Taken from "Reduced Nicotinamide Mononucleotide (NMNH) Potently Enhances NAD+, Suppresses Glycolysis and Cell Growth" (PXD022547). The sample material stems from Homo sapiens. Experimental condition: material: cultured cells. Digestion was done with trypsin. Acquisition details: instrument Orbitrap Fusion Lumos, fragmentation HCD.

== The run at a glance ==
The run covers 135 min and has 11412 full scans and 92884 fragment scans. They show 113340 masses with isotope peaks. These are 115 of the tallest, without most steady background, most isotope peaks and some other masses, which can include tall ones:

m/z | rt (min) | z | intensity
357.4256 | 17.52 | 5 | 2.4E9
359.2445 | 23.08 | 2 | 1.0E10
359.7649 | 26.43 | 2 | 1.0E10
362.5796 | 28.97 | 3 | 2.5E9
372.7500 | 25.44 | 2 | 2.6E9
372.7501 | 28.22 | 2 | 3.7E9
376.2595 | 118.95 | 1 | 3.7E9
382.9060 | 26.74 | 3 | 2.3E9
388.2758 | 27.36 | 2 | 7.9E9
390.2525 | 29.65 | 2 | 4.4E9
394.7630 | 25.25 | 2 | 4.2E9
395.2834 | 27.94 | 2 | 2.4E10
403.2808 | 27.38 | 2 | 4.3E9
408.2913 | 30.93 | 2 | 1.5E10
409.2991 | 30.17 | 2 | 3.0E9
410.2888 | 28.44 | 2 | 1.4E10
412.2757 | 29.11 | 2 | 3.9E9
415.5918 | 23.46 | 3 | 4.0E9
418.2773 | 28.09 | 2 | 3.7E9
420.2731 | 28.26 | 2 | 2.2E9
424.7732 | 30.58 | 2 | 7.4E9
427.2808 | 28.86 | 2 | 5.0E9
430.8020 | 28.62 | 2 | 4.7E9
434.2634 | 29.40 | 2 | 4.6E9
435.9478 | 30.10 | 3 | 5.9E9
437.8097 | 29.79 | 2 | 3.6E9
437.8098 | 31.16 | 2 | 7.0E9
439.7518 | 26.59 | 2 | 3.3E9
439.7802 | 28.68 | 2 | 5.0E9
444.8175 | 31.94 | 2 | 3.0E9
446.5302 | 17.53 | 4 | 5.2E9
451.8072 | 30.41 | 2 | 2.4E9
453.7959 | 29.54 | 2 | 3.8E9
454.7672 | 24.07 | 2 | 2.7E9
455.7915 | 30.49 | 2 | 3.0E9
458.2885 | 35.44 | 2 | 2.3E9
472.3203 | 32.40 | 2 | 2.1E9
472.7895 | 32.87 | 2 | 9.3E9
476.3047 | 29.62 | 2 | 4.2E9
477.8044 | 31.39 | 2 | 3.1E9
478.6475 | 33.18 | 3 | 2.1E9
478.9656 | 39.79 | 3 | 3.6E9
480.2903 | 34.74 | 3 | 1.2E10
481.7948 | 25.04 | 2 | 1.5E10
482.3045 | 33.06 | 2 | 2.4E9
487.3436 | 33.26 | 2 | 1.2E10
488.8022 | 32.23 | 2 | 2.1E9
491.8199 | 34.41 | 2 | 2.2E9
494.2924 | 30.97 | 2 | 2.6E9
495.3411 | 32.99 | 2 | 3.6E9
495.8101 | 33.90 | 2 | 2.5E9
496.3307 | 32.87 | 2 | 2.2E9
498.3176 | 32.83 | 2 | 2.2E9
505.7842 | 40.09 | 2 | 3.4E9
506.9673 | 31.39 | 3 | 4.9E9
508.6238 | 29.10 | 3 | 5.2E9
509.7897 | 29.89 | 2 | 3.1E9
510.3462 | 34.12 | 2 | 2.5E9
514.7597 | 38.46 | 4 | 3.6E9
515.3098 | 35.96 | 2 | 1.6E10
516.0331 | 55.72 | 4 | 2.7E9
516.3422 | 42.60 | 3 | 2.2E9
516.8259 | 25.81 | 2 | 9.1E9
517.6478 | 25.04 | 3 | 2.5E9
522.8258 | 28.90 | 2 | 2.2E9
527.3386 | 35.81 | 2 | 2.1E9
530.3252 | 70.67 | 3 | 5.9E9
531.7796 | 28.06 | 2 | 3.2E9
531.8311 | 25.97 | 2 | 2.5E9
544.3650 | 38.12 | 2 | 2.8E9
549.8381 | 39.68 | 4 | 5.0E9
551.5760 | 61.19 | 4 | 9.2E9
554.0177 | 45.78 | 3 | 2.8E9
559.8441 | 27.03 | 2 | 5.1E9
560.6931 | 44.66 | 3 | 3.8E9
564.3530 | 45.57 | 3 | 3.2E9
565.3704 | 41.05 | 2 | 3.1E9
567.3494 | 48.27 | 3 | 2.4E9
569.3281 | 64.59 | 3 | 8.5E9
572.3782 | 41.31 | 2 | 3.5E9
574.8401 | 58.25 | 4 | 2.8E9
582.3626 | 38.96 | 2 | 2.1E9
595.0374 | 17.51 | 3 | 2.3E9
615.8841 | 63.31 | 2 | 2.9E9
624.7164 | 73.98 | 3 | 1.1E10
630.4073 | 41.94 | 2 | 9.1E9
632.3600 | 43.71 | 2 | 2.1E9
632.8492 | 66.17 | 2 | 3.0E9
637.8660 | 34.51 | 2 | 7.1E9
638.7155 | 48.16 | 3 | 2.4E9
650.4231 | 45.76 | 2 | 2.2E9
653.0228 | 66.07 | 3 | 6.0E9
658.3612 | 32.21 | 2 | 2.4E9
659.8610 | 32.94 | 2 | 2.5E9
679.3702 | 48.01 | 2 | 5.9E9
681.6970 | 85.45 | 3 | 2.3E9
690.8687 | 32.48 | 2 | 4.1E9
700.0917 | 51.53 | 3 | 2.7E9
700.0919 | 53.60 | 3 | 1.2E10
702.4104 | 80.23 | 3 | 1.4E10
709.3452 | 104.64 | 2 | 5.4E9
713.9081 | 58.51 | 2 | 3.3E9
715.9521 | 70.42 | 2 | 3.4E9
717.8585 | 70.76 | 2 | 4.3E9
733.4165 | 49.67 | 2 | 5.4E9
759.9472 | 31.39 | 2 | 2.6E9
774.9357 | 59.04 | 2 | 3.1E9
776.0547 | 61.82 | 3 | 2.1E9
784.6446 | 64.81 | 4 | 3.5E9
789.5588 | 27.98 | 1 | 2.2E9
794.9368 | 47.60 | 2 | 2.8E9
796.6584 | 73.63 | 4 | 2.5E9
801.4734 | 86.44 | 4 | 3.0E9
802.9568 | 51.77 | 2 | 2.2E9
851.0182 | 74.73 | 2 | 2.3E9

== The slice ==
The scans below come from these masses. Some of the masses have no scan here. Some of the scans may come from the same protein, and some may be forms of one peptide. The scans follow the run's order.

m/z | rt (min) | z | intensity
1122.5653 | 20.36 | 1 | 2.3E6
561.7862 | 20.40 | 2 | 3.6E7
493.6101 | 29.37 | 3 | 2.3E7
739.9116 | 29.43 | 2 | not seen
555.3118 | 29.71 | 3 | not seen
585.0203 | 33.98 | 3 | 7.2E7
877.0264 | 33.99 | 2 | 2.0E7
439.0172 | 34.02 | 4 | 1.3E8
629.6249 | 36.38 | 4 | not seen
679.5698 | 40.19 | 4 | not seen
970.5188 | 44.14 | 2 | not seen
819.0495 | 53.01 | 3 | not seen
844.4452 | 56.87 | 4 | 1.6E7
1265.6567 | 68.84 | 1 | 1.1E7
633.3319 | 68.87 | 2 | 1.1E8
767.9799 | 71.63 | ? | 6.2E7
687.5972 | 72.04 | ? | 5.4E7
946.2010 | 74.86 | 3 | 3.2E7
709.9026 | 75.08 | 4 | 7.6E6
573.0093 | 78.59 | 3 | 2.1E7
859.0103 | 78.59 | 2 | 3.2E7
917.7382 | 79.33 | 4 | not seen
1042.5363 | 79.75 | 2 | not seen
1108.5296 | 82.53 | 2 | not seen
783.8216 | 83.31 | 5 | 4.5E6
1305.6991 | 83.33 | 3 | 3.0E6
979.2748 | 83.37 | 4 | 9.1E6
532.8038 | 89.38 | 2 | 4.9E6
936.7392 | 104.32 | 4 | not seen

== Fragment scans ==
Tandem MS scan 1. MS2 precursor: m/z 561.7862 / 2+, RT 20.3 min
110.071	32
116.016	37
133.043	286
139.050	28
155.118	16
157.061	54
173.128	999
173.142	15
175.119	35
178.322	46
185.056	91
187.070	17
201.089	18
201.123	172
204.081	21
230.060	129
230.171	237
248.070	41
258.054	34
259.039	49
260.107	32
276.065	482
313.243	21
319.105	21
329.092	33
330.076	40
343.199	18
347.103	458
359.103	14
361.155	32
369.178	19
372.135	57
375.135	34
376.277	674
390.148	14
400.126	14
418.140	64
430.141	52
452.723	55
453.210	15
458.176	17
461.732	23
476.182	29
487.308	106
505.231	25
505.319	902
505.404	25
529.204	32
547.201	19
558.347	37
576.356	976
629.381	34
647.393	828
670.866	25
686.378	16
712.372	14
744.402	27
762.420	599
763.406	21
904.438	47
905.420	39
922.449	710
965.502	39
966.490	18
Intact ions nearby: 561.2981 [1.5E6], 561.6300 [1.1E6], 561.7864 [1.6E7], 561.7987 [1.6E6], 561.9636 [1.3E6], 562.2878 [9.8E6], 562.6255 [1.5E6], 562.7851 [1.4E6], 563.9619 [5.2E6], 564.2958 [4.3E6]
Fragment ions:
| m/z | ion |
|---|---|
| 376.277 | y1 |
| 505.319 | y2 |
| 576.356 | y3 |
| 647.393 | y4 |
| 762.420 | y5 |
| 922.449 | y6 |
| 461.732 | y6^2 |
| 201.123 | b2 |
| 361.155 | b3 |
| 476.182 | b4 |
| 487.308 | y2-18 |
| 558.347 | y3-18 |
| 629.381 | y4-18 |
| 904.438 | y6-18 |
| 905.420 | y6-17 |
| 452.723 | y6-18^2 |
| 458.176 | b4-18 |
| 529.204 | b5-18 |
| 173.128 | a2 |
| 187.070 | int. DA |
| 201.089 | int. AE |
| 248.070 | int. C[Carbamidomethyl]D-28 |
| 260.107 | int. VC[Carbamidomethyl] |
| 276.065 | int. C[Carbamidomethyl]D |
| 347.103 | int. C[Carbamidomethyl]DA |
| 375.135 | int. VC[Carbamidomethyl]D |
| 418.140 | int. C[Carbamidomethyl]DAA |
| 133.043 | C(cam) immonium |
| 230.171 | whole tag |
Potential peptides: {"TVC[Carbamidomethyl]DAAEK[TMT6plex]": "near certain, 99%"}

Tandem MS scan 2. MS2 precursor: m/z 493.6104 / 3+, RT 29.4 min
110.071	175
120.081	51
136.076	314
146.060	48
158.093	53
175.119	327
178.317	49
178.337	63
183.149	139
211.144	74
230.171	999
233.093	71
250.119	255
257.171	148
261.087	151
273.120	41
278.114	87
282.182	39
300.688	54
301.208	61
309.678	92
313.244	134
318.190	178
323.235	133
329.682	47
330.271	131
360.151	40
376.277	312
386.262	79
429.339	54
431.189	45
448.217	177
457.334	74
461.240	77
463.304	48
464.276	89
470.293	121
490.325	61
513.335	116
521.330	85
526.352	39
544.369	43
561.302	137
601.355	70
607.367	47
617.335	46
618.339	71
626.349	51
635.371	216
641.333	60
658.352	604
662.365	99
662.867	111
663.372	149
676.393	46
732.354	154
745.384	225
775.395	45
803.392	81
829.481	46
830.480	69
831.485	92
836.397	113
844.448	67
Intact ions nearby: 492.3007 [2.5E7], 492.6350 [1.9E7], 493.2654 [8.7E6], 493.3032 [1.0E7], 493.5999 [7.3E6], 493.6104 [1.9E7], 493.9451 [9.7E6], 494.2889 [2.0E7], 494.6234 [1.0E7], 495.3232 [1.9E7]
Fragment ions:
| m/z | ion |
|---|---|
| 175.119 | y1 |
| 448.217 | y4 |
| 561.302 | y5 |
| 658.352 | y6 |
| 329.682 | y6^2 |
| 745.384 | y7 |
| 844.448 | y8 |
| 601.355 | y9^2 |
| 278.114 | b2 |
| 635.371 | b3 |
| 318.190 | b3^2 |
| 158.093 | y1-17 |
| 273.120 | y2-17 |
| 360.151 | y3-17 |
| 431.189 | y4-17 |
| 641.333 | y6-17 |
| 261.087 | b2-17 |
| 618.339 | b3-17 |
| 309.678 | b3-17^2 |
| 250.119 | a2 |
| 607.367 | a3 |
| 183.149 | int. PL-28 |
| 211.144 | int. PL |
| 282.182 | int. PLA |
| 429.339 | int. K[TMT6plex]V-28 |
| 457.334 | int. K[TMT6plex]V |
| 521.330 | int. YK[TMT6plex] |
| 526.352 | int. K[TMT6plex]VS-18 |
| 544.369 | int. K[TMT6plex]VS |
| 136.076 | Y immonium |
| 230.171 | whole tag |
Potential peptides: {"NYK[TMT6plex]VSPLASDR": "near certain, 99%"}

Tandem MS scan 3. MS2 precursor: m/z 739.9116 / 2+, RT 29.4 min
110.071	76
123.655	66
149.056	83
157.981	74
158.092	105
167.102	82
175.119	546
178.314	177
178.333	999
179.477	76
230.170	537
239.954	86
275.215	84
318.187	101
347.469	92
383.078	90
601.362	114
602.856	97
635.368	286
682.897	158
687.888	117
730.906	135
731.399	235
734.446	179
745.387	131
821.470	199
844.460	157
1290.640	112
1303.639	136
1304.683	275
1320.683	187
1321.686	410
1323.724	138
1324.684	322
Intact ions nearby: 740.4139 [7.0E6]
Same neutral mass as scan 2, at another charge and at about the same time. Recurring here: scan 2's b3, y1, y7, y8 and y9^2.
Fragment ions:
| m/z | ion |
|---|---|
| 175.119 | y1 |
| 745.387 | y7 |
| 844.460 | y8 |
| 601.362 | y9^2 |
| 682.897 | y10^2 |
| 635.368 | b3 |
| 734.446 | b4 |
| 821.470 | b5 |
| 1304.683 | b10 |
| 158.092 | y1-17 |
| 730.906 | precursor-18^2 |
| 731.399 | precursor-17^2 |
| 230.170 | whole tag |
Potential peptides: {"NYK[TMT6plex]VSPLASDR": "near certain, 99%"}

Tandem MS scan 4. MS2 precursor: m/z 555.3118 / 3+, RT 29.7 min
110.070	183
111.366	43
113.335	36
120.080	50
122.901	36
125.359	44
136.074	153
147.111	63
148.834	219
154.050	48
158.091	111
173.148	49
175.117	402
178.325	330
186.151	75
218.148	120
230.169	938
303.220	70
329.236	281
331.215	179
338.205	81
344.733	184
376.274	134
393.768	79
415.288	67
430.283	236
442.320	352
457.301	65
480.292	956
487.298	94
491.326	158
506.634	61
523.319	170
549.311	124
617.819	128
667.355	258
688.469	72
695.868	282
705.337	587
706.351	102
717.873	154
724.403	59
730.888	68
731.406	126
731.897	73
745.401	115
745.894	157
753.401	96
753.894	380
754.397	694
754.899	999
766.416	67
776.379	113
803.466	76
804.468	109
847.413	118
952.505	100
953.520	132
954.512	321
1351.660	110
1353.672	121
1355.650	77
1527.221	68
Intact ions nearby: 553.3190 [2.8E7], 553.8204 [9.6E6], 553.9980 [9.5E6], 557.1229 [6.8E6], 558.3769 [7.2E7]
Fragment ions:
| m/z | ion |
|---|---|
| 175.117 | y1 |
| 344.733 | y4^2 |
| 480.292 | y7^2 |
| 617.819 | y9^2 |
| 331.215 | b1 |
| 430.283 | b2 |
| 705.337 | b4 |
| 776.379 | b5 |
| 847.413 | b6 |
| 667.355 | b8^2 |
| 695.868 | b9^2 |
| 745.401 | b10^2 |
| 158.091 | y1-17 |
| 303.220 | a1 |
| 230.169 | whole tag |
Potential peptides: {"[TMT6plex]-TVC[Carbamidomethyl]DAAEK[TMT6plex]GVR": "near certain, 99%"}

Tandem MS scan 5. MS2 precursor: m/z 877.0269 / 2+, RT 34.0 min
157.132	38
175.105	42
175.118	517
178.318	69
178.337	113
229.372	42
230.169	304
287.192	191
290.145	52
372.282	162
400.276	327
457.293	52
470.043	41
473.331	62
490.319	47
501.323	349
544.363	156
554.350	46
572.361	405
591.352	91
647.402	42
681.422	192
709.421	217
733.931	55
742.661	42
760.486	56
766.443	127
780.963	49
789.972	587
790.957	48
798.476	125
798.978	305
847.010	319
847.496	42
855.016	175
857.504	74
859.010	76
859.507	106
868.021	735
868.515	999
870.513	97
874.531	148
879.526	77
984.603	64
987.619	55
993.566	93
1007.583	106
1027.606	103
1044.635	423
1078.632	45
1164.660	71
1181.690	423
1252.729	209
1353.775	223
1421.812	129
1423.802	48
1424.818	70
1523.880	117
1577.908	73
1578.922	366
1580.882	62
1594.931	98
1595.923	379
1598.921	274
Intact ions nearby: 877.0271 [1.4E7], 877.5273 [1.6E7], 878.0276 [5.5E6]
Fragment ions:
| m/z | ion |
|---|---|
| 175.118 | y1 |
| 290.145 | y2 |
| 647.402 | y3 |
| 760.486 | y4 |
| 874.531 | y5 |
| 987.619 | y6 |
| 1044.635 | y7 |
| 1181.690 | y8 |
| 591.352 | y8^2 |
| 1252.729 | y9 |
| 1353.775 | y10 |
| 733.931 | y11^2 |
| 287.192 | b1 |
| 400.276 | b2 |
| 501.323 | b3 |
| 572.361 | b4 |
| 709.421 | b5 |
| 766.443 | b6 |
| 879.526 | b7 |
| 993.566 | b8 |
| 1578.922 | b11 |
| 789.972 | b11^2 |
| 857.504 | y5-17 |
| 1027.606 | y7-17 |
| 1164.660 | y8-17 |
| 554.350 | b4-18 |
| 780.963 | b11-18^2 |
| 372.282 | a2 |
| 473.331 | a3 |
| 544.363 | a4 |
| 681.422 | a5 |
| 868.021 | precursor-18^2 |
| 868.515 | precursor-17^2 |
| 230.169 | whole tag |
Potential peptides: {"[TMT6plex]-GLTAHGINIK[TMT6plex]DR": "near certain, 99%"}

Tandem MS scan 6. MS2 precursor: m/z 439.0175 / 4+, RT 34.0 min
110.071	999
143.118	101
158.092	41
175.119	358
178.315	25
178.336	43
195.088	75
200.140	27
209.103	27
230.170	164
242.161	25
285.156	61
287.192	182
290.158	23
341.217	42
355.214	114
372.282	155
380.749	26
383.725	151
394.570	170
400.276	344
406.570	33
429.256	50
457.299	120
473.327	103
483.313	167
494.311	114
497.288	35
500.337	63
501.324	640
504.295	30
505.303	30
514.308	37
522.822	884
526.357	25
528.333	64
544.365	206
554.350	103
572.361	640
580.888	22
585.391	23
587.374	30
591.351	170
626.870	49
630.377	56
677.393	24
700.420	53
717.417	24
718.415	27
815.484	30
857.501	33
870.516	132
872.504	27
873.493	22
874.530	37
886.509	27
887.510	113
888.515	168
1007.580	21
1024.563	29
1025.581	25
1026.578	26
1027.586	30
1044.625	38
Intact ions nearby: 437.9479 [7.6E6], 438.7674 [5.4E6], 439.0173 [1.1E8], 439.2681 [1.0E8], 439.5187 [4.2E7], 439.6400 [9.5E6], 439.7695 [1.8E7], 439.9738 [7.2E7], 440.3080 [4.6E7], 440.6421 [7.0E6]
Same neutral mass as scan 5, at another charge and at about the same time. The peaks in common include scan 5's b1, b2, b3, b4, y1, y5 and y8^2.
Fragment ions:
| m/z | ion |
|---|---|
| 175.119 | y1 |
| 380.749 | y4^2 |
| 874.530 | y5 |
| 494.311 | y6^2 |
| 522.822 | y7^2 |
| 591.351 | y8^2 |
| 394.570 | y8^3 |
| 626.870 | y9^2 |
| 677.393 | y10^2 |
| 287.192 | b1 |
| 400.276 | b2 |
| 501.324 | b3 |
| 572.361 | b4 |
| 355.214 | b5^2 |
| 383.725 | b6^2 |
| 497.288 | b8^2 |
| 158.092 | y1-17 |
| 630.377 | y3-17 |
| 857.501 | y5-17 |
| 429.256 | y5-17^2 |
| 514.308 | y7-17^2 |
| 483.313 | b3-18 |
| 554.350 | b4-18 |
| 372.282 | a2 |
| 473.327 | a3 |
| 544.365 | a4 |
| 195.088 | int. HG |
| 209.103 | int. AH |
| 285.156 | int. GIN |
| 341.217 | int. INI |
| 585.391 | int. NIK[TMT6plex] |
| 700.420 | int. NIK[TMT6plex]D |
| 110.071 | H immonium |
| 230.170 | whole tag |
Potential peptides: {"[TMT6plex]-GLTAHGINIK[TMT6plex]DR": "near certain, 99%"}

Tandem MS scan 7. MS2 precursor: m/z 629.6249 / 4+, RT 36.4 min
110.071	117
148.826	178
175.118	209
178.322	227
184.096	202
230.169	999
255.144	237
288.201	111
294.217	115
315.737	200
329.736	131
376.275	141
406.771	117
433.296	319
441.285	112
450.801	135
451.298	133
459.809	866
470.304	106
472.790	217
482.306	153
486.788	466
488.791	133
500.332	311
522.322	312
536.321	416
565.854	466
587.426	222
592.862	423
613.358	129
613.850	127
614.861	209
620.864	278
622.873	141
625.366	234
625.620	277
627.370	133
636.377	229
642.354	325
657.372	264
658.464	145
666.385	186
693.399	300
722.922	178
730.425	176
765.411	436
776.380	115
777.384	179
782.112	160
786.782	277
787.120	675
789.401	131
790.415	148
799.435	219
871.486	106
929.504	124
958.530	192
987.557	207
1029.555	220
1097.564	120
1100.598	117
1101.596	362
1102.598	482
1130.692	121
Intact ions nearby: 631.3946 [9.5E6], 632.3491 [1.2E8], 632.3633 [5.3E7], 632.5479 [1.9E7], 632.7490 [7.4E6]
Fragment ions:
| m/z | ion |
|---|---|
| 376.275 | y1 |
| 433.296 | y2 |
| 459.809 | y4^2 |
| 1130.692 | y6 |
| 565.854 | y6^2 |
| 622.873 | y7^2 |
| 666.385 | y8^2 |
| 722.922 | y9^2 |
| 929.504 | y13^2 |
| 587.426 | b1 |
| 294.217 | b1^2 |
| 658.464 | b2 |
| 329.736 | b2^2 |
| 406.771 | b4^2 |
| 486.788 | b5^2 |
| 536.321 | b6^2 |
| 592.862 | b7^2 |
| 636.377 | b8^2 |
| 693.399 | b9^2 |
| 799.435 | b11^2 |
| 451.298 | y4-17^2 |
| 657.372 | y8-18^2 |
| 627.370 | b8-18^2 |
| 625.366 | precursor-17^4 |
| 230.169 | whole tag |
| 625.620 | precursor-17^4 iso1 |
Potential peptides: {"[TMT6plex]-K[TMT6plex]APGC[Carbamidomethyl]VLSNPDQK[TMT6plex]GK[TMT6plex]": "near certain, 99%"}

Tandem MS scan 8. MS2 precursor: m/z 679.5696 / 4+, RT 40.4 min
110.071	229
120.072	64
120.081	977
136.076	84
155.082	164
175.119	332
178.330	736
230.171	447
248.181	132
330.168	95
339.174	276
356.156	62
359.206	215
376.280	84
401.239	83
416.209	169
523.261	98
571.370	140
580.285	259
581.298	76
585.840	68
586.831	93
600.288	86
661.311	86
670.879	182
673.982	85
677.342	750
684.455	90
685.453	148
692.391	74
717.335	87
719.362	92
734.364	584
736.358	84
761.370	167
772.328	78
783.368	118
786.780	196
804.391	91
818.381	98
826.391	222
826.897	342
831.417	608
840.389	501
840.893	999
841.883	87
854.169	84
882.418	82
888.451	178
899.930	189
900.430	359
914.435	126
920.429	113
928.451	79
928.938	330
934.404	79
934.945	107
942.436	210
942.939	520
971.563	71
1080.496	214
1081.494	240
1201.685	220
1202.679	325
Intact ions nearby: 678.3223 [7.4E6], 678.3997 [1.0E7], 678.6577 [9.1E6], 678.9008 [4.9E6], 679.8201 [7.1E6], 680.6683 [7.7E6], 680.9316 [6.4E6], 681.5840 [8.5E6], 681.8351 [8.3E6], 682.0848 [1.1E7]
Fragment ions: no assignments
Potential peptides: unknown

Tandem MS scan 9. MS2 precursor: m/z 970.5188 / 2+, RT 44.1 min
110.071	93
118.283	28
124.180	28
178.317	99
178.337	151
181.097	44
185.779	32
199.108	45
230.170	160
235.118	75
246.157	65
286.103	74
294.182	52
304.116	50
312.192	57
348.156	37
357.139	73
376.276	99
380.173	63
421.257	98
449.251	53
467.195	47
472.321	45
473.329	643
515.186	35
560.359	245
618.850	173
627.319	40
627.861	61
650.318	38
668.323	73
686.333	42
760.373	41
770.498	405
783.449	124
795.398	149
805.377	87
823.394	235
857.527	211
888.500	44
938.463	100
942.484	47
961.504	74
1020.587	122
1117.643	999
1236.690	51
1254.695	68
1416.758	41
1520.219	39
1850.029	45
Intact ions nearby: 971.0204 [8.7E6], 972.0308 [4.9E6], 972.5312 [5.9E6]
Fragment ions:
| m/z | ion |
|---|---|
| 376.276 | y1 |
| 473.329 | y2 |
| 560.359 | y3 |
| 770.498 | y5 |
| 857.527 | y6 |
| 1020.587 | y7 |
| 1117.643 | y8 |
| 1254.695 | y9 |
| 627.861 | y9^2 |
| 783.449 | y12^2 |
| 304.116 | b3 |
| 686.333 | b7 |
| 823.394 | b8 |
| 1236.690 | y9-18 |
| 618.850 | y9-18^2 |
| 286.103 | b3-18 |
| 357.139 | b4-18 |
| 668.323 | b7-18 |
| 805.377 | b8-18 |
| 795.398 | a8 |
| 961.504 | precursor-18^2 |
| 181.097 | int. PT-18 |
| 199.108 | int. PT |
| 235.118 | int. HP |
| 294.182 | int. PTL-18 |
| 312.192 | int. PTL |
| 348.156 | int. PYS |
| 449.251 | int. PTLH |
| 110.071 | H immonium |
| 230.170 | whole tag |
Potential peptides: {"SESAPTLHPYSPLSPK[TMT6plex]": "near certain, 99%"}

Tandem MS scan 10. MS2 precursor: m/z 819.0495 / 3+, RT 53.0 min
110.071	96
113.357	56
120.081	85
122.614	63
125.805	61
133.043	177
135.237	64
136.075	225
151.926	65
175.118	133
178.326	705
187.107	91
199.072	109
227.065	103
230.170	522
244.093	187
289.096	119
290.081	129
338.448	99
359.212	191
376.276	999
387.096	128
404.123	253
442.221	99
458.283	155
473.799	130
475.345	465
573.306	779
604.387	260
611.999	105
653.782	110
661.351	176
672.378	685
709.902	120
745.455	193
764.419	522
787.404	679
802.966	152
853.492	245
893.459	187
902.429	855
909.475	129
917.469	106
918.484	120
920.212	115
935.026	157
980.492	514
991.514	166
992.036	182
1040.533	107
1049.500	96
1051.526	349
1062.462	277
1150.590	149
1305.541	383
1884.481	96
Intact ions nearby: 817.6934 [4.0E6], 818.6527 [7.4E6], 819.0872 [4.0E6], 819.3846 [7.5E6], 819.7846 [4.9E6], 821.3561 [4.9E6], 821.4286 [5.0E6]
Fragment ions:
| m/z | ion |
|---|---|
| 376.276 | y1 |
| 475.345 | y2 |
| 604.387 | y3 |
| 764.419 | y4 |
| 893.459 | y5 |
| 980.492 | y6 |
| 1051.526 | y7 |
| 1150.590 | y8 |
| 359.212 | b1 |
| 458.283 | b2 |
| 573.306 | b3 |
| 672.378 | b4 |
| 787.404 | b5 |
| 902.429 | b6 |
| 1062.462 | b7 |
| 1305.541 | b9 |
| 244.093 | int. QD |
| 289.096 | int. C[Carbamidomethyl]Q |
| 290.081 | int. EC[Carbamidomethyl] |
| 404.123 | int. DC[Carbamidomethyl]Q |
| 133.043 | C(cam) immonium |
| 230.170 | whole tag |
Potential peptides: {"[TMT6plex]-EVDVDDC[Carbamidomethyl]QDVASEC[Carbamidomethyl]EVK[TMT6plex]": "near certain, 99%"}

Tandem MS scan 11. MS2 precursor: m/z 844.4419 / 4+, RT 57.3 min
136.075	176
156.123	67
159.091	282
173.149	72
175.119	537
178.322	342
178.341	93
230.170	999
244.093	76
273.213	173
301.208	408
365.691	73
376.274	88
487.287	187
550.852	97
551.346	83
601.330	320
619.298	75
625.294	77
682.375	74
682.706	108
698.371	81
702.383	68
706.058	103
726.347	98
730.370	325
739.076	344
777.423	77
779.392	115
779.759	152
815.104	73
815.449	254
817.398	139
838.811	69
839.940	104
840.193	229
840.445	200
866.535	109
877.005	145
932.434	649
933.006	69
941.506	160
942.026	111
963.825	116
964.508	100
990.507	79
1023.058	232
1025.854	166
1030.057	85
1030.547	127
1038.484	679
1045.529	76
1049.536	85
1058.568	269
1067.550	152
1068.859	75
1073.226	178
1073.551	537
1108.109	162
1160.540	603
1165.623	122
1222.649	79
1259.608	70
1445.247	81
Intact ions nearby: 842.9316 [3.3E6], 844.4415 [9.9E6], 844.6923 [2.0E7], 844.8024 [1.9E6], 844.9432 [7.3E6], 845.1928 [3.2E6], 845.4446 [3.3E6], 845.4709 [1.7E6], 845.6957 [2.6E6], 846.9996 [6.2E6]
Fragment ions:
| m/z | ion |
|---|---|
| 175.119 | y1 |
| 625.294 | y5 |
| 726.347 | y6 |
| 1038.484 | y9 |
| 698.371 | y10^2 |
| 877.005 | y11^2 |
| 1023.058 | y13^2 |
| 682.375 | y13^3 |
| 1058.568 | y14^2 |
| 706.058 | y14^3 |
| 1108.109 | y15^2 |
| 739.076 | y15^3 |
| 1165.623 | y16^2 |
| 777.423 | y16^3 |
| 815.104 | y17^3 |
| 301.208 | b1 |
| 487.287 | b2 |
| 601.330 | b3 |
| 730.370 | b4 |
| 817.398 | b5 |
| 932.434 | b6 |
| 1045.529 | b7 |
| 1160.540 | b8 |
| 1259.608 | b9 |
| 990.507 | b13^2 |
| 779.759 | b14^3 |
| 1067.550 | b22^3 |
| 933.006 | y12-17^2 |
| 273.213 | a1 |
| 839.940 | precursor-18^4 |
| 840.193 | precursor-17^4 |
| 244.093 | int. NE |
| 136.075 | Y immonium |
| 159.091 | W immonium |
| 230.170 | whole tag |
| 682.706 | y13^3 iso1 |
| 840.445 | precursor-17^4 iso1 |
Potential peptides: {"[TMT6plex]-AWNESDLDVAYEK[TMT6plex]K[TMT6plex]PSQTASYER": "near certain, 99%"}

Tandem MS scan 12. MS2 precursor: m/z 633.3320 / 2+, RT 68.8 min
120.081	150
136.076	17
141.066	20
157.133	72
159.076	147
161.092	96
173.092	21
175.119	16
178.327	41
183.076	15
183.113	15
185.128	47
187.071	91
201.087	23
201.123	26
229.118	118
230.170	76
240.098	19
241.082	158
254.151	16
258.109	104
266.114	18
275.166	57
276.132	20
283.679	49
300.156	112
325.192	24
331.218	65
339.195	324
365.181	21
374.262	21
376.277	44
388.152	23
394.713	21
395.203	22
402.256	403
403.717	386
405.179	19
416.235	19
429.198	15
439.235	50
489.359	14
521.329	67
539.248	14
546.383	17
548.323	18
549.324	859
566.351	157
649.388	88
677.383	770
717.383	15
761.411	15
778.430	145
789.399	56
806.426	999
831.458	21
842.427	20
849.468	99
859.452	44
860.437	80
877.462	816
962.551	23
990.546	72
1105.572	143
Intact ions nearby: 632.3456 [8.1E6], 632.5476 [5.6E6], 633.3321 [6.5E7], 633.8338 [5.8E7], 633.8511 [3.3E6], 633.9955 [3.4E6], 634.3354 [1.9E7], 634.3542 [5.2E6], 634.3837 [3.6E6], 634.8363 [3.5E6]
Fragment ions:
| m/z | ion |
|---|---|
| 161.092 | y2 |
| 331.218 | b1 |
| 402.256 | b2 |
| 549.324 | b3 |
| 677.383 | b4 |
| 806.426 | b5 |
| 877.462 | b6 |
| 990.546 | b7 |
| 1105.572 | b8 |
| 258.109 | y3-18 |
| 789.399 | b5-17 |
| 859.452 | b6-18 |
| 860.437 | b6-17 |
| 374.262 | a2 |
| 521.329 | a3 |
| 649.388 | a4 |
| 778.430 | a5 |
| 849.468 | a6 |
| 962.551 | a7 |
| 157.133 | int. AL-28 |
| 159.076 | int. DA-28 |
| 173.092 | int. EA-28 |
| 183.076 | int. EA-18 |
| 185.128 | int. AL |
| 187.071 | int. DA |
| 201.087 | int. EA |
| 201.123 | int. LD-28 |
| 229.118 | int. LD |
| 300.156 | int. ALD |
| 405.179 | int. FQE |
| 429.198 | int. EALD |
| 120.081 | F immonium |
| 230.170 | whole tag |
Potential peptides: {"[TMT6plex]-TAFQEALDAA": "near certain, 99%"}

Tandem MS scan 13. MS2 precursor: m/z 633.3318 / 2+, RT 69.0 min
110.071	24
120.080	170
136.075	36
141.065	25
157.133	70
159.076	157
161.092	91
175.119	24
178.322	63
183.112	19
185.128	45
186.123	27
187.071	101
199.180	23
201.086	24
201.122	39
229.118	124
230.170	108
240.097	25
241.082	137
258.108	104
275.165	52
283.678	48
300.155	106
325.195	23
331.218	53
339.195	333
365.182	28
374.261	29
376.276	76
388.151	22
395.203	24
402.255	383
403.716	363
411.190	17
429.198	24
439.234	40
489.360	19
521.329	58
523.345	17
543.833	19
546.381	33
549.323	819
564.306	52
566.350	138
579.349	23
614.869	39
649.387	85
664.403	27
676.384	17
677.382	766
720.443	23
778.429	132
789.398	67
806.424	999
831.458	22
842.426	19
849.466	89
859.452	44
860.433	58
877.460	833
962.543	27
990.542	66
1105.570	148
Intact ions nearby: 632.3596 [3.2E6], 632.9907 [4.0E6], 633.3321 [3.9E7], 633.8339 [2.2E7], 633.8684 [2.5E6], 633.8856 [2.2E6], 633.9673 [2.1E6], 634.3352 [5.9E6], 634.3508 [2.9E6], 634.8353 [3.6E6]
Same precursor as scan 12 and at about the same time. The peaks in common include that scan's b2, b3, b4, b5, b6, b7, b8 and y2.
Fragment ions:
| m/z | ion |
|---|---|
| 161.092 | y2 |
| 331.218 | b1 |
| 402.255 | b2 |
| 549.323 | b3 |
| 677.382 | b4 |
| 806.424 | b5 |
| 877.460 | b6 |
| 990.542 | b7 |
| 1105.570 | b8 |
| 258.108 | y3-18 |
| 789.398 | b5-17 |
| 859.452 | b6-18 |
| 860.433 | b6-17 |
| 374.261 | a2 |
| 521.329 | a3 |
| 649.387 | a4 |
| 778.429 | a5 |
| 849.466 | a6 |
| 962.543 | a7 |
| 157.133 | int. AL-28 |
| 159.076 | int. DA-28 |
| 185.128 | int. AL |
| 187.071 | int. DA |
| 201.086 | int. EA |
| 201.122 | int. LD-28 |
| 229.118 | int. LD |
| 300.155 | int. ALD |
| 429.198 | int. EALD |
| 120.080 | F immonium |
| 230.170 | whole tag |
Potential peptides: {"[TMT6plex]-TAFQEALDAA": "near certain, 99%"}

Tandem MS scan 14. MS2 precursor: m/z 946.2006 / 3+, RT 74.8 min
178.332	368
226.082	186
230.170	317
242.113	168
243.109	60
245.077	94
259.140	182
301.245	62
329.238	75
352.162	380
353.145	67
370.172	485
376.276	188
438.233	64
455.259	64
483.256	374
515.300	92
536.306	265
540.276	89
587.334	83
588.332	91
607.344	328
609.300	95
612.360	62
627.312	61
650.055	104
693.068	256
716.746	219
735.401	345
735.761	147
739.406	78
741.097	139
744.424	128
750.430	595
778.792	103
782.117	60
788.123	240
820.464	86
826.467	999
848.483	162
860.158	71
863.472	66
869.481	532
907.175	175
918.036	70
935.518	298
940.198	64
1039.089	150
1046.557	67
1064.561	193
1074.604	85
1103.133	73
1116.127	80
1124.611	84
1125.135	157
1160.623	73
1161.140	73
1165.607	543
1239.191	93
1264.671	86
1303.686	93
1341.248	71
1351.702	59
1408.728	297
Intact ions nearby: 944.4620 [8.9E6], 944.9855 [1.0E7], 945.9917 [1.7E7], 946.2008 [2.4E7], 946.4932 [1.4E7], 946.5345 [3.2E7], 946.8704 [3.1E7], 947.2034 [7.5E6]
Fragment ions:
| m/z | ion |
|---|---|
| 588.332 | y5 |
| 329.238 | b1 |
| 515.300 | b3 |
| 739.406 | b10^2 |
| 918.036 | b11^2 |
| 1039.089 | b13^2 |
| 1074.604 | b14^2 |
| 1125.135 | b15^2 |
| 1239.191 | b17^2 |
| 1116.127 | b15-18^2 |
| 301.245 | a1 |
| 940.198 | precursor-18^3 |
| 230.170 | whole tag |
Potential peptides: {"[TMT6plex]-VGEFSGANK[TMT6plex]EK[TMT6plex]LEATIN[Deamidated]ELV": "likely, 65%"}

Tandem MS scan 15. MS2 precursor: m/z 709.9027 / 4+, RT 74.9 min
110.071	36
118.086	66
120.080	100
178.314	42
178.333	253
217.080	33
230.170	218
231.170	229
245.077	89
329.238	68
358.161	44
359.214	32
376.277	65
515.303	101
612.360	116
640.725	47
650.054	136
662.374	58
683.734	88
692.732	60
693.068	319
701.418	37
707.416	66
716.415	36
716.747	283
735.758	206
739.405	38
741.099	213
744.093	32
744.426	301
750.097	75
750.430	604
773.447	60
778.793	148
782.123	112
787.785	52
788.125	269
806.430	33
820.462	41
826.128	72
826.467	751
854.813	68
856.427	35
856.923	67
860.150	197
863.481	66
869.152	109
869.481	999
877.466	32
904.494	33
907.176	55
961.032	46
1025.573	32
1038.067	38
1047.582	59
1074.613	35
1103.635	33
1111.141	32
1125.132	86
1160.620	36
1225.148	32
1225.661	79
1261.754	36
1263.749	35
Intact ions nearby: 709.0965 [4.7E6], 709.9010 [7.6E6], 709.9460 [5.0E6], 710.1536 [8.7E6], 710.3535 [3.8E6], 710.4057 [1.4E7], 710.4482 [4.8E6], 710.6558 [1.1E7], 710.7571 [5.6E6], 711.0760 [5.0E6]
Fragment ions:
| m/z | ion |
|---|---|
| 118.086 | y1 |
| 231.170 | y2 |
| 329.238 | b1 |
| 515.303 | b3 |
| 662.374 | b4 |
| 806.430 | b6 |
| 877.466 | b7 |
| 739.405 | b10^2 |
| 612.360 | b11^3 |
| 650.054 | b12^3 |
| 693.068 | b13^3 |
| 1074.613 | b14^2 |
| 716.747 | b14^3 |
| 1125.132 | b15^2 |
| 750.430 | b15^3 |
| 788.125 | b16^3 |
| 826.467 | b17^3 |
| 869.481 | b18^3 |
| 907.176 | b19^3 |
| 217.080 | int. N[Deamidated]E-28 |
| 245.077 | int. N[Deamidated]E |
| 358.161 | int. IN[Deamidated]E |
| 120.080 | F immonium |
| 230.170 | whole tag |
Potential peptides: {"[TMT6plex]-VGEFSGANK[TMT6plex]EK[TMT6plex]LEATIN[Deamidated]ELV": "very likely, 90%"}

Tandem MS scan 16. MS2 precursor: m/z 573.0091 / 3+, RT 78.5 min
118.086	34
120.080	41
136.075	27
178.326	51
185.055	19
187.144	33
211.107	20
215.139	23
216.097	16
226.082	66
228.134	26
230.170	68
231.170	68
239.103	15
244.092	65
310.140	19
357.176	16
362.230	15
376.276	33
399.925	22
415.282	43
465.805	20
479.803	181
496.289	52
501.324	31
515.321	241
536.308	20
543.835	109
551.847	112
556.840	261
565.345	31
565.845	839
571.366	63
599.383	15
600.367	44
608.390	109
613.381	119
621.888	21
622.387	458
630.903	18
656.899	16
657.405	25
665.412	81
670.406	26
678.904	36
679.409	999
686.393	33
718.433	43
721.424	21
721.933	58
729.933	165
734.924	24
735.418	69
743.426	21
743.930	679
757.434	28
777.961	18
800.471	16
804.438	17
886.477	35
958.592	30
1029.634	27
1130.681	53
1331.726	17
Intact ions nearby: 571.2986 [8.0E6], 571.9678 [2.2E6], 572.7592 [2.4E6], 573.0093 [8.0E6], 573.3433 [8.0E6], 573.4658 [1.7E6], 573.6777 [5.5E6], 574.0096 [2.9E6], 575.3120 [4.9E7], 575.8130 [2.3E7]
Fragment ions:
| m/z | ion |
|---|---|
| 118.086 | y1 |
| 231.170 | y2 |
| 415.282 | b3^2 |
| 958.592 | b4 |
| 479.803 | b4^2 |
| 1029.634 | b5 |
| 515.321 | b5^2 |
| 1130.681 | b6 |
| 565.845 | b6^2 |
| 622.387 | b7^2 |
| 679.409 | b8^2 |
| 743.930 | b9^2 |
| 800.471 | b10^2 |
| 556.840 | b6-18^2 |
| 613.381 | b7-18^2 |
| 670.406 | b8-18^2 |
| 734.924 | b9-18^2 |
| 735.418 | b9-17^2 |
| 187.144 | int. TI-28 |
| 215.139 | int. TI |
| 216.097 | int. NE-28 |
| 226.082 | int. NE-18 |
| 228.134 | int. IN |
| 244.092 | int. NE |
| 357.176 | int. INE |
| 230.170 | whole tag |
Potential peptides: {"[TMT6plex]-EK[TMT6plex]LEATINELV": "near certain, 99%"}

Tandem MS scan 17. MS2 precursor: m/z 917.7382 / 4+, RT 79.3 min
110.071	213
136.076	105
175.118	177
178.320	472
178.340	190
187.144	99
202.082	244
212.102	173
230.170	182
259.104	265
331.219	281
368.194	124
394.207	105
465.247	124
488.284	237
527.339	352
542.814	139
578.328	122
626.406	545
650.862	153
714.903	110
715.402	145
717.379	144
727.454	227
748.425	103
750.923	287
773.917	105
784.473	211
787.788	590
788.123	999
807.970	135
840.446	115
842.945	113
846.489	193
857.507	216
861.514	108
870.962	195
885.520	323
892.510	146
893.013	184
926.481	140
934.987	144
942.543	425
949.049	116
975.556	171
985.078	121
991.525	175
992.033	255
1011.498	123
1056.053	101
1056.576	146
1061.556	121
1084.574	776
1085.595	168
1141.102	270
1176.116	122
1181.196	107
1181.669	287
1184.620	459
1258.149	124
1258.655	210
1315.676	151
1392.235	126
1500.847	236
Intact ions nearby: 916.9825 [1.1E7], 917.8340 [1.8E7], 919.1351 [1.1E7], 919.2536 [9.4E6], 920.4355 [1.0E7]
Fragment ions:
| m/z | ion |
|---|---|
| 175.118 | y1 |
| 542.814 | y10^2 |
| 717.379 | y13^2 |
| 773.917 | y14^2 |
| 870.962 | y16^2 |
| 934.987 | y17^2 |
| 991.525 | y18^2 |
| 1056.053 | y19^2 |
| 1084.574 | y20^2 |
| 1141.102 | y21^2 |
| 1184.620 | y22^2 |
| 1258.149 | y23^2 |
| 331.219 | b1 |
| 527.339 | b3 |
| 626.406 | b4 |
| 727.454 | b5 |
| 784.473 | b6 |
| 885.520 | b7 |
| 942.543 | b8 |
| 1061.556 | b19^2 |
| 926.481 | y17-17^2 |
| 1176.116 | y22-17^2 |
| 212.102 | int. PN |
| 110.071 | H immonium |
| 136.076 | Y immonium |
| 230.170 | whole tag |
| 992.033 | y18^2 iso1 |
| 1258.655 | y23^2 iso1 |
Potential peptides: {"[TMT6plex]-TPVVTGTGPNFSLGELQGHLAYDLNPASTGLRR": "near certain, 98%"}

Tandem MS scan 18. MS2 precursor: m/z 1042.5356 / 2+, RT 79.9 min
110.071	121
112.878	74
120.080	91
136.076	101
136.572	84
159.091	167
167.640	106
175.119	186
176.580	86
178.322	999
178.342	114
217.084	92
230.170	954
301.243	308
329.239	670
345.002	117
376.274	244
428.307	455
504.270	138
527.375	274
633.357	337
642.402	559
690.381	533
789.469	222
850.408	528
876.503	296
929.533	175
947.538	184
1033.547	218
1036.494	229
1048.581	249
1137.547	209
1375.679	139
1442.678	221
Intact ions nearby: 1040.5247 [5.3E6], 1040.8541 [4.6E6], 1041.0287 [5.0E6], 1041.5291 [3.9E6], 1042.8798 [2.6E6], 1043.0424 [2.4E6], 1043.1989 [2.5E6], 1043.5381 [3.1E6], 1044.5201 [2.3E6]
Fragment ions:
| m/z | ion |
|---|---|
| 376.274 | y1 |
| 633.357 | y3 |
| 690.381 | y4 |
| 850.408 | y5 |
| 1036.494 | y6 |
| 1137.547 | y7 |
| 1442.678 | y10 |
| 329.239 | b1 |
| 428.307 | b2 |
| 527.375 | b3 |
| 642.402 | b4 |
| 789.469 | b5 |
| 876.503 | b6 |
| 947.538 | b7 |
| 1048.581 | b8 |
| 929.533 | b7-18 |
| 301.243 | a1 |
| 1033.547 | precursor-18^2 |
| 120.080 | F immonium |
| 159.091 | W immonium |
| 230.170 | whole tag |
Potential peptides: {"[TMT6plex]-VVVDFSATWC[Carbamidomethyl]GPC[Carbamidomethyl]K[TMT6plex]": "near certain, 99%"}

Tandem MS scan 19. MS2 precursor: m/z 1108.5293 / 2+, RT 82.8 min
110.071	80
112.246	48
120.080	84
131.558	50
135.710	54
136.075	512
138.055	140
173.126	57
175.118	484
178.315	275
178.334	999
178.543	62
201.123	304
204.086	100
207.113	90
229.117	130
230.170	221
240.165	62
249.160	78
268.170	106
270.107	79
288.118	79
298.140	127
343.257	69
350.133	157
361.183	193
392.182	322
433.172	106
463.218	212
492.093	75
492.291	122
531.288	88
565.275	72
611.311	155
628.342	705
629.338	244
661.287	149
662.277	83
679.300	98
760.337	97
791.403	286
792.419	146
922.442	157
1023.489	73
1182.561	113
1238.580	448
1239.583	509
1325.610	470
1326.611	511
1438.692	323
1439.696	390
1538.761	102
Fragment ions: no assignments
Potential peptides: no confident match

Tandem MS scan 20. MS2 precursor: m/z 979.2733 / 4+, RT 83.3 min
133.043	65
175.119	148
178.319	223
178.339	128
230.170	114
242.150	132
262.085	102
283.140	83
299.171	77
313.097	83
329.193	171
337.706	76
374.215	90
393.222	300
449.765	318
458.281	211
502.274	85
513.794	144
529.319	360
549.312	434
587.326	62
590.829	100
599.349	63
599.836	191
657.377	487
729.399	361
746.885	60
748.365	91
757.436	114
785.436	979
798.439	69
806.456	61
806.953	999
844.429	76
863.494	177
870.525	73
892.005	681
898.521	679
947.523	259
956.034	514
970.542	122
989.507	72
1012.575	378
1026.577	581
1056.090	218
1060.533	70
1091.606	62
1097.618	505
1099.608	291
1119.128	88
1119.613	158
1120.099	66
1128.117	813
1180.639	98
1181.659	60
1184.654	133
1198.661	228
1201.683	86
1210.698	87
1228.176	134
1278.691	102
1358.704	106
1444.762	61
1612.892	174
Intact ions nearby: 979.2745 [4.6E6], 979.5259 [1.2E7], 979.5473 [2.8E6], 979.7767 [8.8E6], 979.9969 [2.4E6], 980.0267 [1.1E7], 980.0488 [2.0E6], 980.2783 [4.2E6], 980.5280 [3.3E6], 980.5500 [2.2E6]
Fragment ions:
| m/z | ion |
|---|---|
| 175.119 | y1 |
| 374.215 | y3 |
| 502.274 | y4 |
| 729.399 | y6 |
| 844.429 | y7 |
| 1201.683 | y8 |
| 1612.892 | y12 |
| 806.953 | y12^2 |
| 863.494 | y13^2 |
| 892.005 | y14^2 |
| 956.034 | y15^2 |
| 1012.575 | y16^2 |
| 1056.090 | y17^2 |
| 1099.608 | y18^2 |
| 1128.117 | y19^2 |
| 1184.654 | y20^2 |
| 1228.176 | y21^2 |
| 1278.691 | y22^2 |
| 1444.762 | y25^2 |
| 458.281 | b2 |
| 529.319 | b3 |
| 657.377 | b4 |
| 785.436 | b5 |
| 898.521 | b6 |
| 1026.577 | b7 |
| 1097.618 | b8 |
| 1198.661 | b9 |
| 1358.704 | b10 |
| 798.439 | y12-17^2 |
| 947.523 | y15-17^2 |
| 1119.613 | y19-17^2 |
| 757.436 | a5 |
| 870.525 | a6 |
| 242.150 | int. QL |
| 262.085 | int. TC[Carbamidomethyl] |
| 299.171 | int. IQG |
| 133.043 | C(cam) immonium |
| 230.170 | whole tag |
Potential peptides: {"[TMT6plex]-DIAQQLQATC[Carbamidomethyl]TSLGSSIQGLPTNVK[TMT6plex]DQVQQAR": "near certain, 99%"}

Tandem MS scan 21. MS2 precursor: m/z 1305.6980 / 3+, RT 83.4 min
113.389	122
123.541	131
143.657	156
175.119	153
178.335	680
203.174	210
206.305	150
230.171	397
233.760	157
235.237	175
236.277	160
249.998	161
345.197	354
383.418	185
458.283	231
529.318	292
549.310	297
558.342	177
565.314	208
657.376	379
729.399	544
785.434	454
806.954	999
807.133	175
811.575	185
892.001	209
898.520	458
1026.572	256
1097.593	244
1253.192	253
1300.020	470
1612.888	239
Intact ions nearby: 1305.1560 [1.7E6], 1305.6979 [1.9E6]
Fragment ions:
| m/z | ion |
|---|---|
| 175.119 | y1 |
| 729.399 | y6 |
| 1612.888 | y12 |
| 806.954 | y12^2 |
| 892.001 | y14^2 |
| 345.197 | b1 |
| 458.283 | b2 |
| 529.318 | b3 |
| 657.376 | b4 |
| 785.434 | b5 |
| 898.520 | b6 |
| 1026.572 | b7 |
| 230.171 | whole tag |
Potential peptides: {"[TMT6plex]-DIAQQLQATC[Carbamidomethyl]TSLGSSIQGLPTNVK[TMT6plex]DQVQQAR isolated at M+1": "very likely, 90%"}

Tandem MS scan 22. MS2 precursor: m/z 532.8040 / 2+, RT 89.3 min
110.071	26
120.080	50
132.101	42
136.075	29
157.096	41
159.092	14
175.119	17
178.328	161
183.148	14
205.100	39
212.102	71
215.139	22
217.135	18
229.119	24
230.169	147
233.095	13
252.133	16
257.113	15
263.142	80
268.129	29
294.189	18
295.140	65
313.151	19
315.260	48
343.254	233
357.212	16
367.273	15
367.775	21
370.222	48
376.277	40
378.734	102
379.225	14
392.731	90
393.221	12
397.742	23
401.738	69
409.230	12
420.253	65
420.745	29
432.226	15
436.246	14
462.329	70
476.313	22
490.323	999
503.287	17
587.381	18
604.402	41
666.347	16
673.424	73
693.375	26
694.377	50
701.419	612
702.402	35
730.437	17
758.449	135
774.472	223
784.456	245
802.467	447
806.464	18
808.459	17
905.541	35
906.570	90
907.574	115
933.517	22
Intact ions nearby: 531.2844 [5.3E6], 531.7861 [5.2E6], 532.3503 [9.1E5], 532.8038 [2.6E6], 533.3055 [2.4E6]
Fragment ions:
| m/z | ion |
|---|---|
| 132.101 | y1 |
| 263.142 | y2 |
| 343.254 | b1 |
| 490.323 | b2 |
| 587.381 | b3 |
| 701.419 | b4 |
| 802.467 | b5 |
| 933.517 | b6 |
| 784.456 | b5-18 |
| 315.260 | a1 |
| 462.329 | a2 |
| 673.424 | a4 |
| 774.472 | a5 |
| 205.100 | int. TM-28 |
| 212.102 | int. PN |
| 233.095 | int. TM |
| 295.140 | int. PNT-18 |
| 313.151 | int. PNT |
| 120.080 | F immonium |
| 230.169 | whole tag |
Potential peptides: {"[TMT6plex]-LFPNTML": "near certain, 98%"}

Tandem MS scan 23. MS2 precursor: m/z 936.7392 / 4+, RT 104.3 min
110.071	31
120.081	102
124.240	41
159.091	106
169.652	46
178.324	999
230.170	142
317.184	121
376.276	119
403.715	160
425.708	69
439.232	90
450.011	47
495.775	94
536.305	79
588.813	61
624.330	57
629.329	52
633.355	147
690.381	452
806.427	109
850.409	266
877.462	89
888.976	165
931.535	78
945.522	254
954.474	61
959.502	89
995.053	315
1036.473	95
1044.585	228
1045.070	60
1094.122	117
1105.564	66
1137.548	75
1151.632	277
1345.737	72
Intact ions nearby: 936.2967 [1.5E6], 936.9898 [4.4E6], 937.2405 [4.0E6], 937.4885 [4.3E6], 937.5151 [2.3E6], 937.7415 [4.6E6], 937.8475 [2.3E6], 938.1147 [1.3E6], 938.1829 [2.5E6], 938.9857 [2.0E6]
Compared with scan 18, the neutral mass is about 1659.87 Da heavier. Recurring here: scan 18's y1, y3, y4, y5, y6 and y7.
Fragment ions:
| m/z | ion |
|---|---|
| 376.276 | y1 |
| 536.305 | y2 |
| 633.355 | y3 |
| 317.184 | y3^2 |
| 690.381 | y4 |
| 850.409 | y5 |
| 425.708 | y5^2 |
| 1036.473 | y6 |
| 1137.548 | y7 |
| 806.427 | b5 |
| 877.462 | b6 |
| 1105.564 | b8 |
| 888.976 | b13^2 |
| 945.522 | b14^2 |
| 995.053 | b15^2 |
| 1044.585 | b16^2 |
| 1094.122 | b17^2 |
| 1151.632 | b18^2 |
| 1345.737 | b22-18^2 |
| 120.081 | F immonium |
| 159.091 | W immonium |
| 230.170 | whole tag |
Potential peptides: {"[TMT6plex]-TAFQEALDAAGDK[TMT6plex]LVVVDFSATWC[Carbamidomethyl]GPC[Carbamidomethyl]K[TMT6plex]": "near certain, 99%"}

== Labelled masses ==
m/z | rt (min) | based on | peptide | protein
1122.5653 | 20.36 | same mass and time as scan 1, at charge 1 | TVC[Carbamidomethyl]DAAEK[TMT6plex] | PLIN3
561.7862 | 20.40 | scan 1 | TVC[Carbamidomethyl]DAAEK[TMT6plex] | PLIN3
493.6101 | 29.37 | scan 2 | NYK[TMT6plex]VSPLASDR | PPP1R13L
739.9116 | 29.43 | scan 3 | NYK[TMT6plex]VSPLASDR | PPP1R13L
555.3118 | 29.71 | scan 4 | [TMT6plex]-TVC[Carbamidomethyl]DAAEK[TMT6plex]GVR | PLIN3
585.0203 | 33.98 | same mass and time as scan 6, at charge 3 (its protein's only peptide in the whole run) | [TMT6plex]-GLTAHGINIK[TMT6plex]DR | CARS2 (rests on one peptide)
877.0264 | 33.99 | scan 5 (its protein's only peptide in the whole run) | [TMT6plex]-GLTAHGINIK[TMT6plex]DR | CARS2 (rests on one peptide)
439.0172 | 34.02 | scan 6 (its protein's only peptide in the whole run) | [TMT6plex]-GLTAHGINIK[TMT6plex]DR | CARS2 (rests on one peptide)
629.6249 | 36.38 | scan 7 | [TMT6plex]-K[TMT6plex]APGC[Carbamidomethyl]VLSNPDQK[TMT6plex]GK[TMT6plex] | NFIC
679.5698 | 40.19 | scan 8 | unassigned | -
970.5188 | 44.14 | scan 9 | SESAPTLHPYSPLSPK[TMT6plex] | PPP1R13L
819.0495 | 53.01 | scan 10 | [TMT6plex]-EVDVDDC[Carbamidomethyl]QDVASEC[Carbamidomethyl]EVK[TMT6plex] | TXN
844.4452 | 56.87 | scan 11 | [TMT6plex]-AWNESDLDVAYEK[TMT6plex]K[TMT6plex]PSQTASYER | PPP1R13L
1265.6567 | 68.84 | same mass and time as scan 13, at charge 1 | [TMT6plex]-TAFQEALDAA | TXN
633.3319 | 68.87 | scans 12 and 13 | [TMT6plex]-TAFQEALDAA | TXN
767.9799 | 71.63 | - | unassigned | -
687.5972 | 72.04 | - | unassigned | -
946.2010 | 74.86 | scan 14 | [TMT6plex]-VGEFSGANK[TMT6plex]EK[TMT6plex]LEATIN[Deamidated]ELV (uncertain) | TXN, if the peptide is right
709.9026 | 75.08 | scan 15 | [TMT6plex]-VGEFSGANK[TMT6plex]EK[TMT6plex]LEATIN[Deamidated]ELV | TXN
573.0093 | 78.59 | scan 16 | [TMT6plex]-EK[TMT6plex]LEATINELV | TXN
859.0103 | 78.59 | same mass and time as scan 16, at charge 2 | [TMT6plex]-EK[TMT6plex]LEATINELV | TXN
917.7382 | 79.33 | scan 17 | [TMT6plex]-TPVVTGTGPNFSLGELQGHLAYDLNPASTGLRR | NFIC
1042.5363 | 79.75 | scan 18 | [TMT6plex]-VVVDFSATWC[Carbamidomethyl]GPC[Carbamidomethyl]K[TMT6plex] | TXN
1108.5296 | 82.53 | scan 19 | unassigned | -
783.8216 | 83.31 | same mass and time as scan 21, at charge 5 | [TMT6plex]-DIAQQLQATC[Carbamidomethyl]TSLGSSIQGLPTNVK[TMT6plex]DQVQQAR isolated at M+1 | PLIN3
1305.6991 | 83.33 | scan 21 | [TMT6plex]-DIAQQLQATC[Carbamidomethyl]TSLGSSIQGLPTNVK[TMT6plex]DQVQQAR isolated at M+1 | PLIN3
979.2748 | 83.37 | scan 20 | [TMT6plex]-DIAQQLQATC[Carbamidomethyl]TSLGSSIQGLPTNVK[TMT6plex]DQVQQAR | PLIN3
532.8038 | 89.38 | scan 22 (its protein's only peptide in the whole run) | [TMT6plex]-LFPNTML | GBA1 (rests on one peptide)
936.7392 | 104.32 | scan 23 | [TMT6plex]-TAFQEALDAAGDK[TMT6plex]LVVVDFSATWC[Carbamidomethyl]GPC[Carbamidomethyl]K[TMT6plex] | TXN

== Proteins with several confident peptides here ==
- Scans 1, 4, 20 and 21: 3 peptides of Perilipin-3 (PLIN3, O60664). These scans cover residues 58-68 and 332-363 of its 434 residues.
- Scans 2, 3, 9 and 11: 3 peptides of RelA-associated inhibitor (PPP1R13L, Q8WUF5). These scans cover residues 100-115, 249-271 and 312-322 of its 828 residues.
- Scans 7 and 17: 2 peptides of Nuclear factor 1 C-type (NFIC, P08651). These scans cover residues 100-114 and 237-269 of its 508 residues.
- Scans 10, 12, 13, 15, 16, 18 and 23: 6 peptides of Thioredoxin (TXN, P10599). These scans cover residues 9-36, 56-72 and 86-105 of its 105 residues. Scan 14 may belong here too.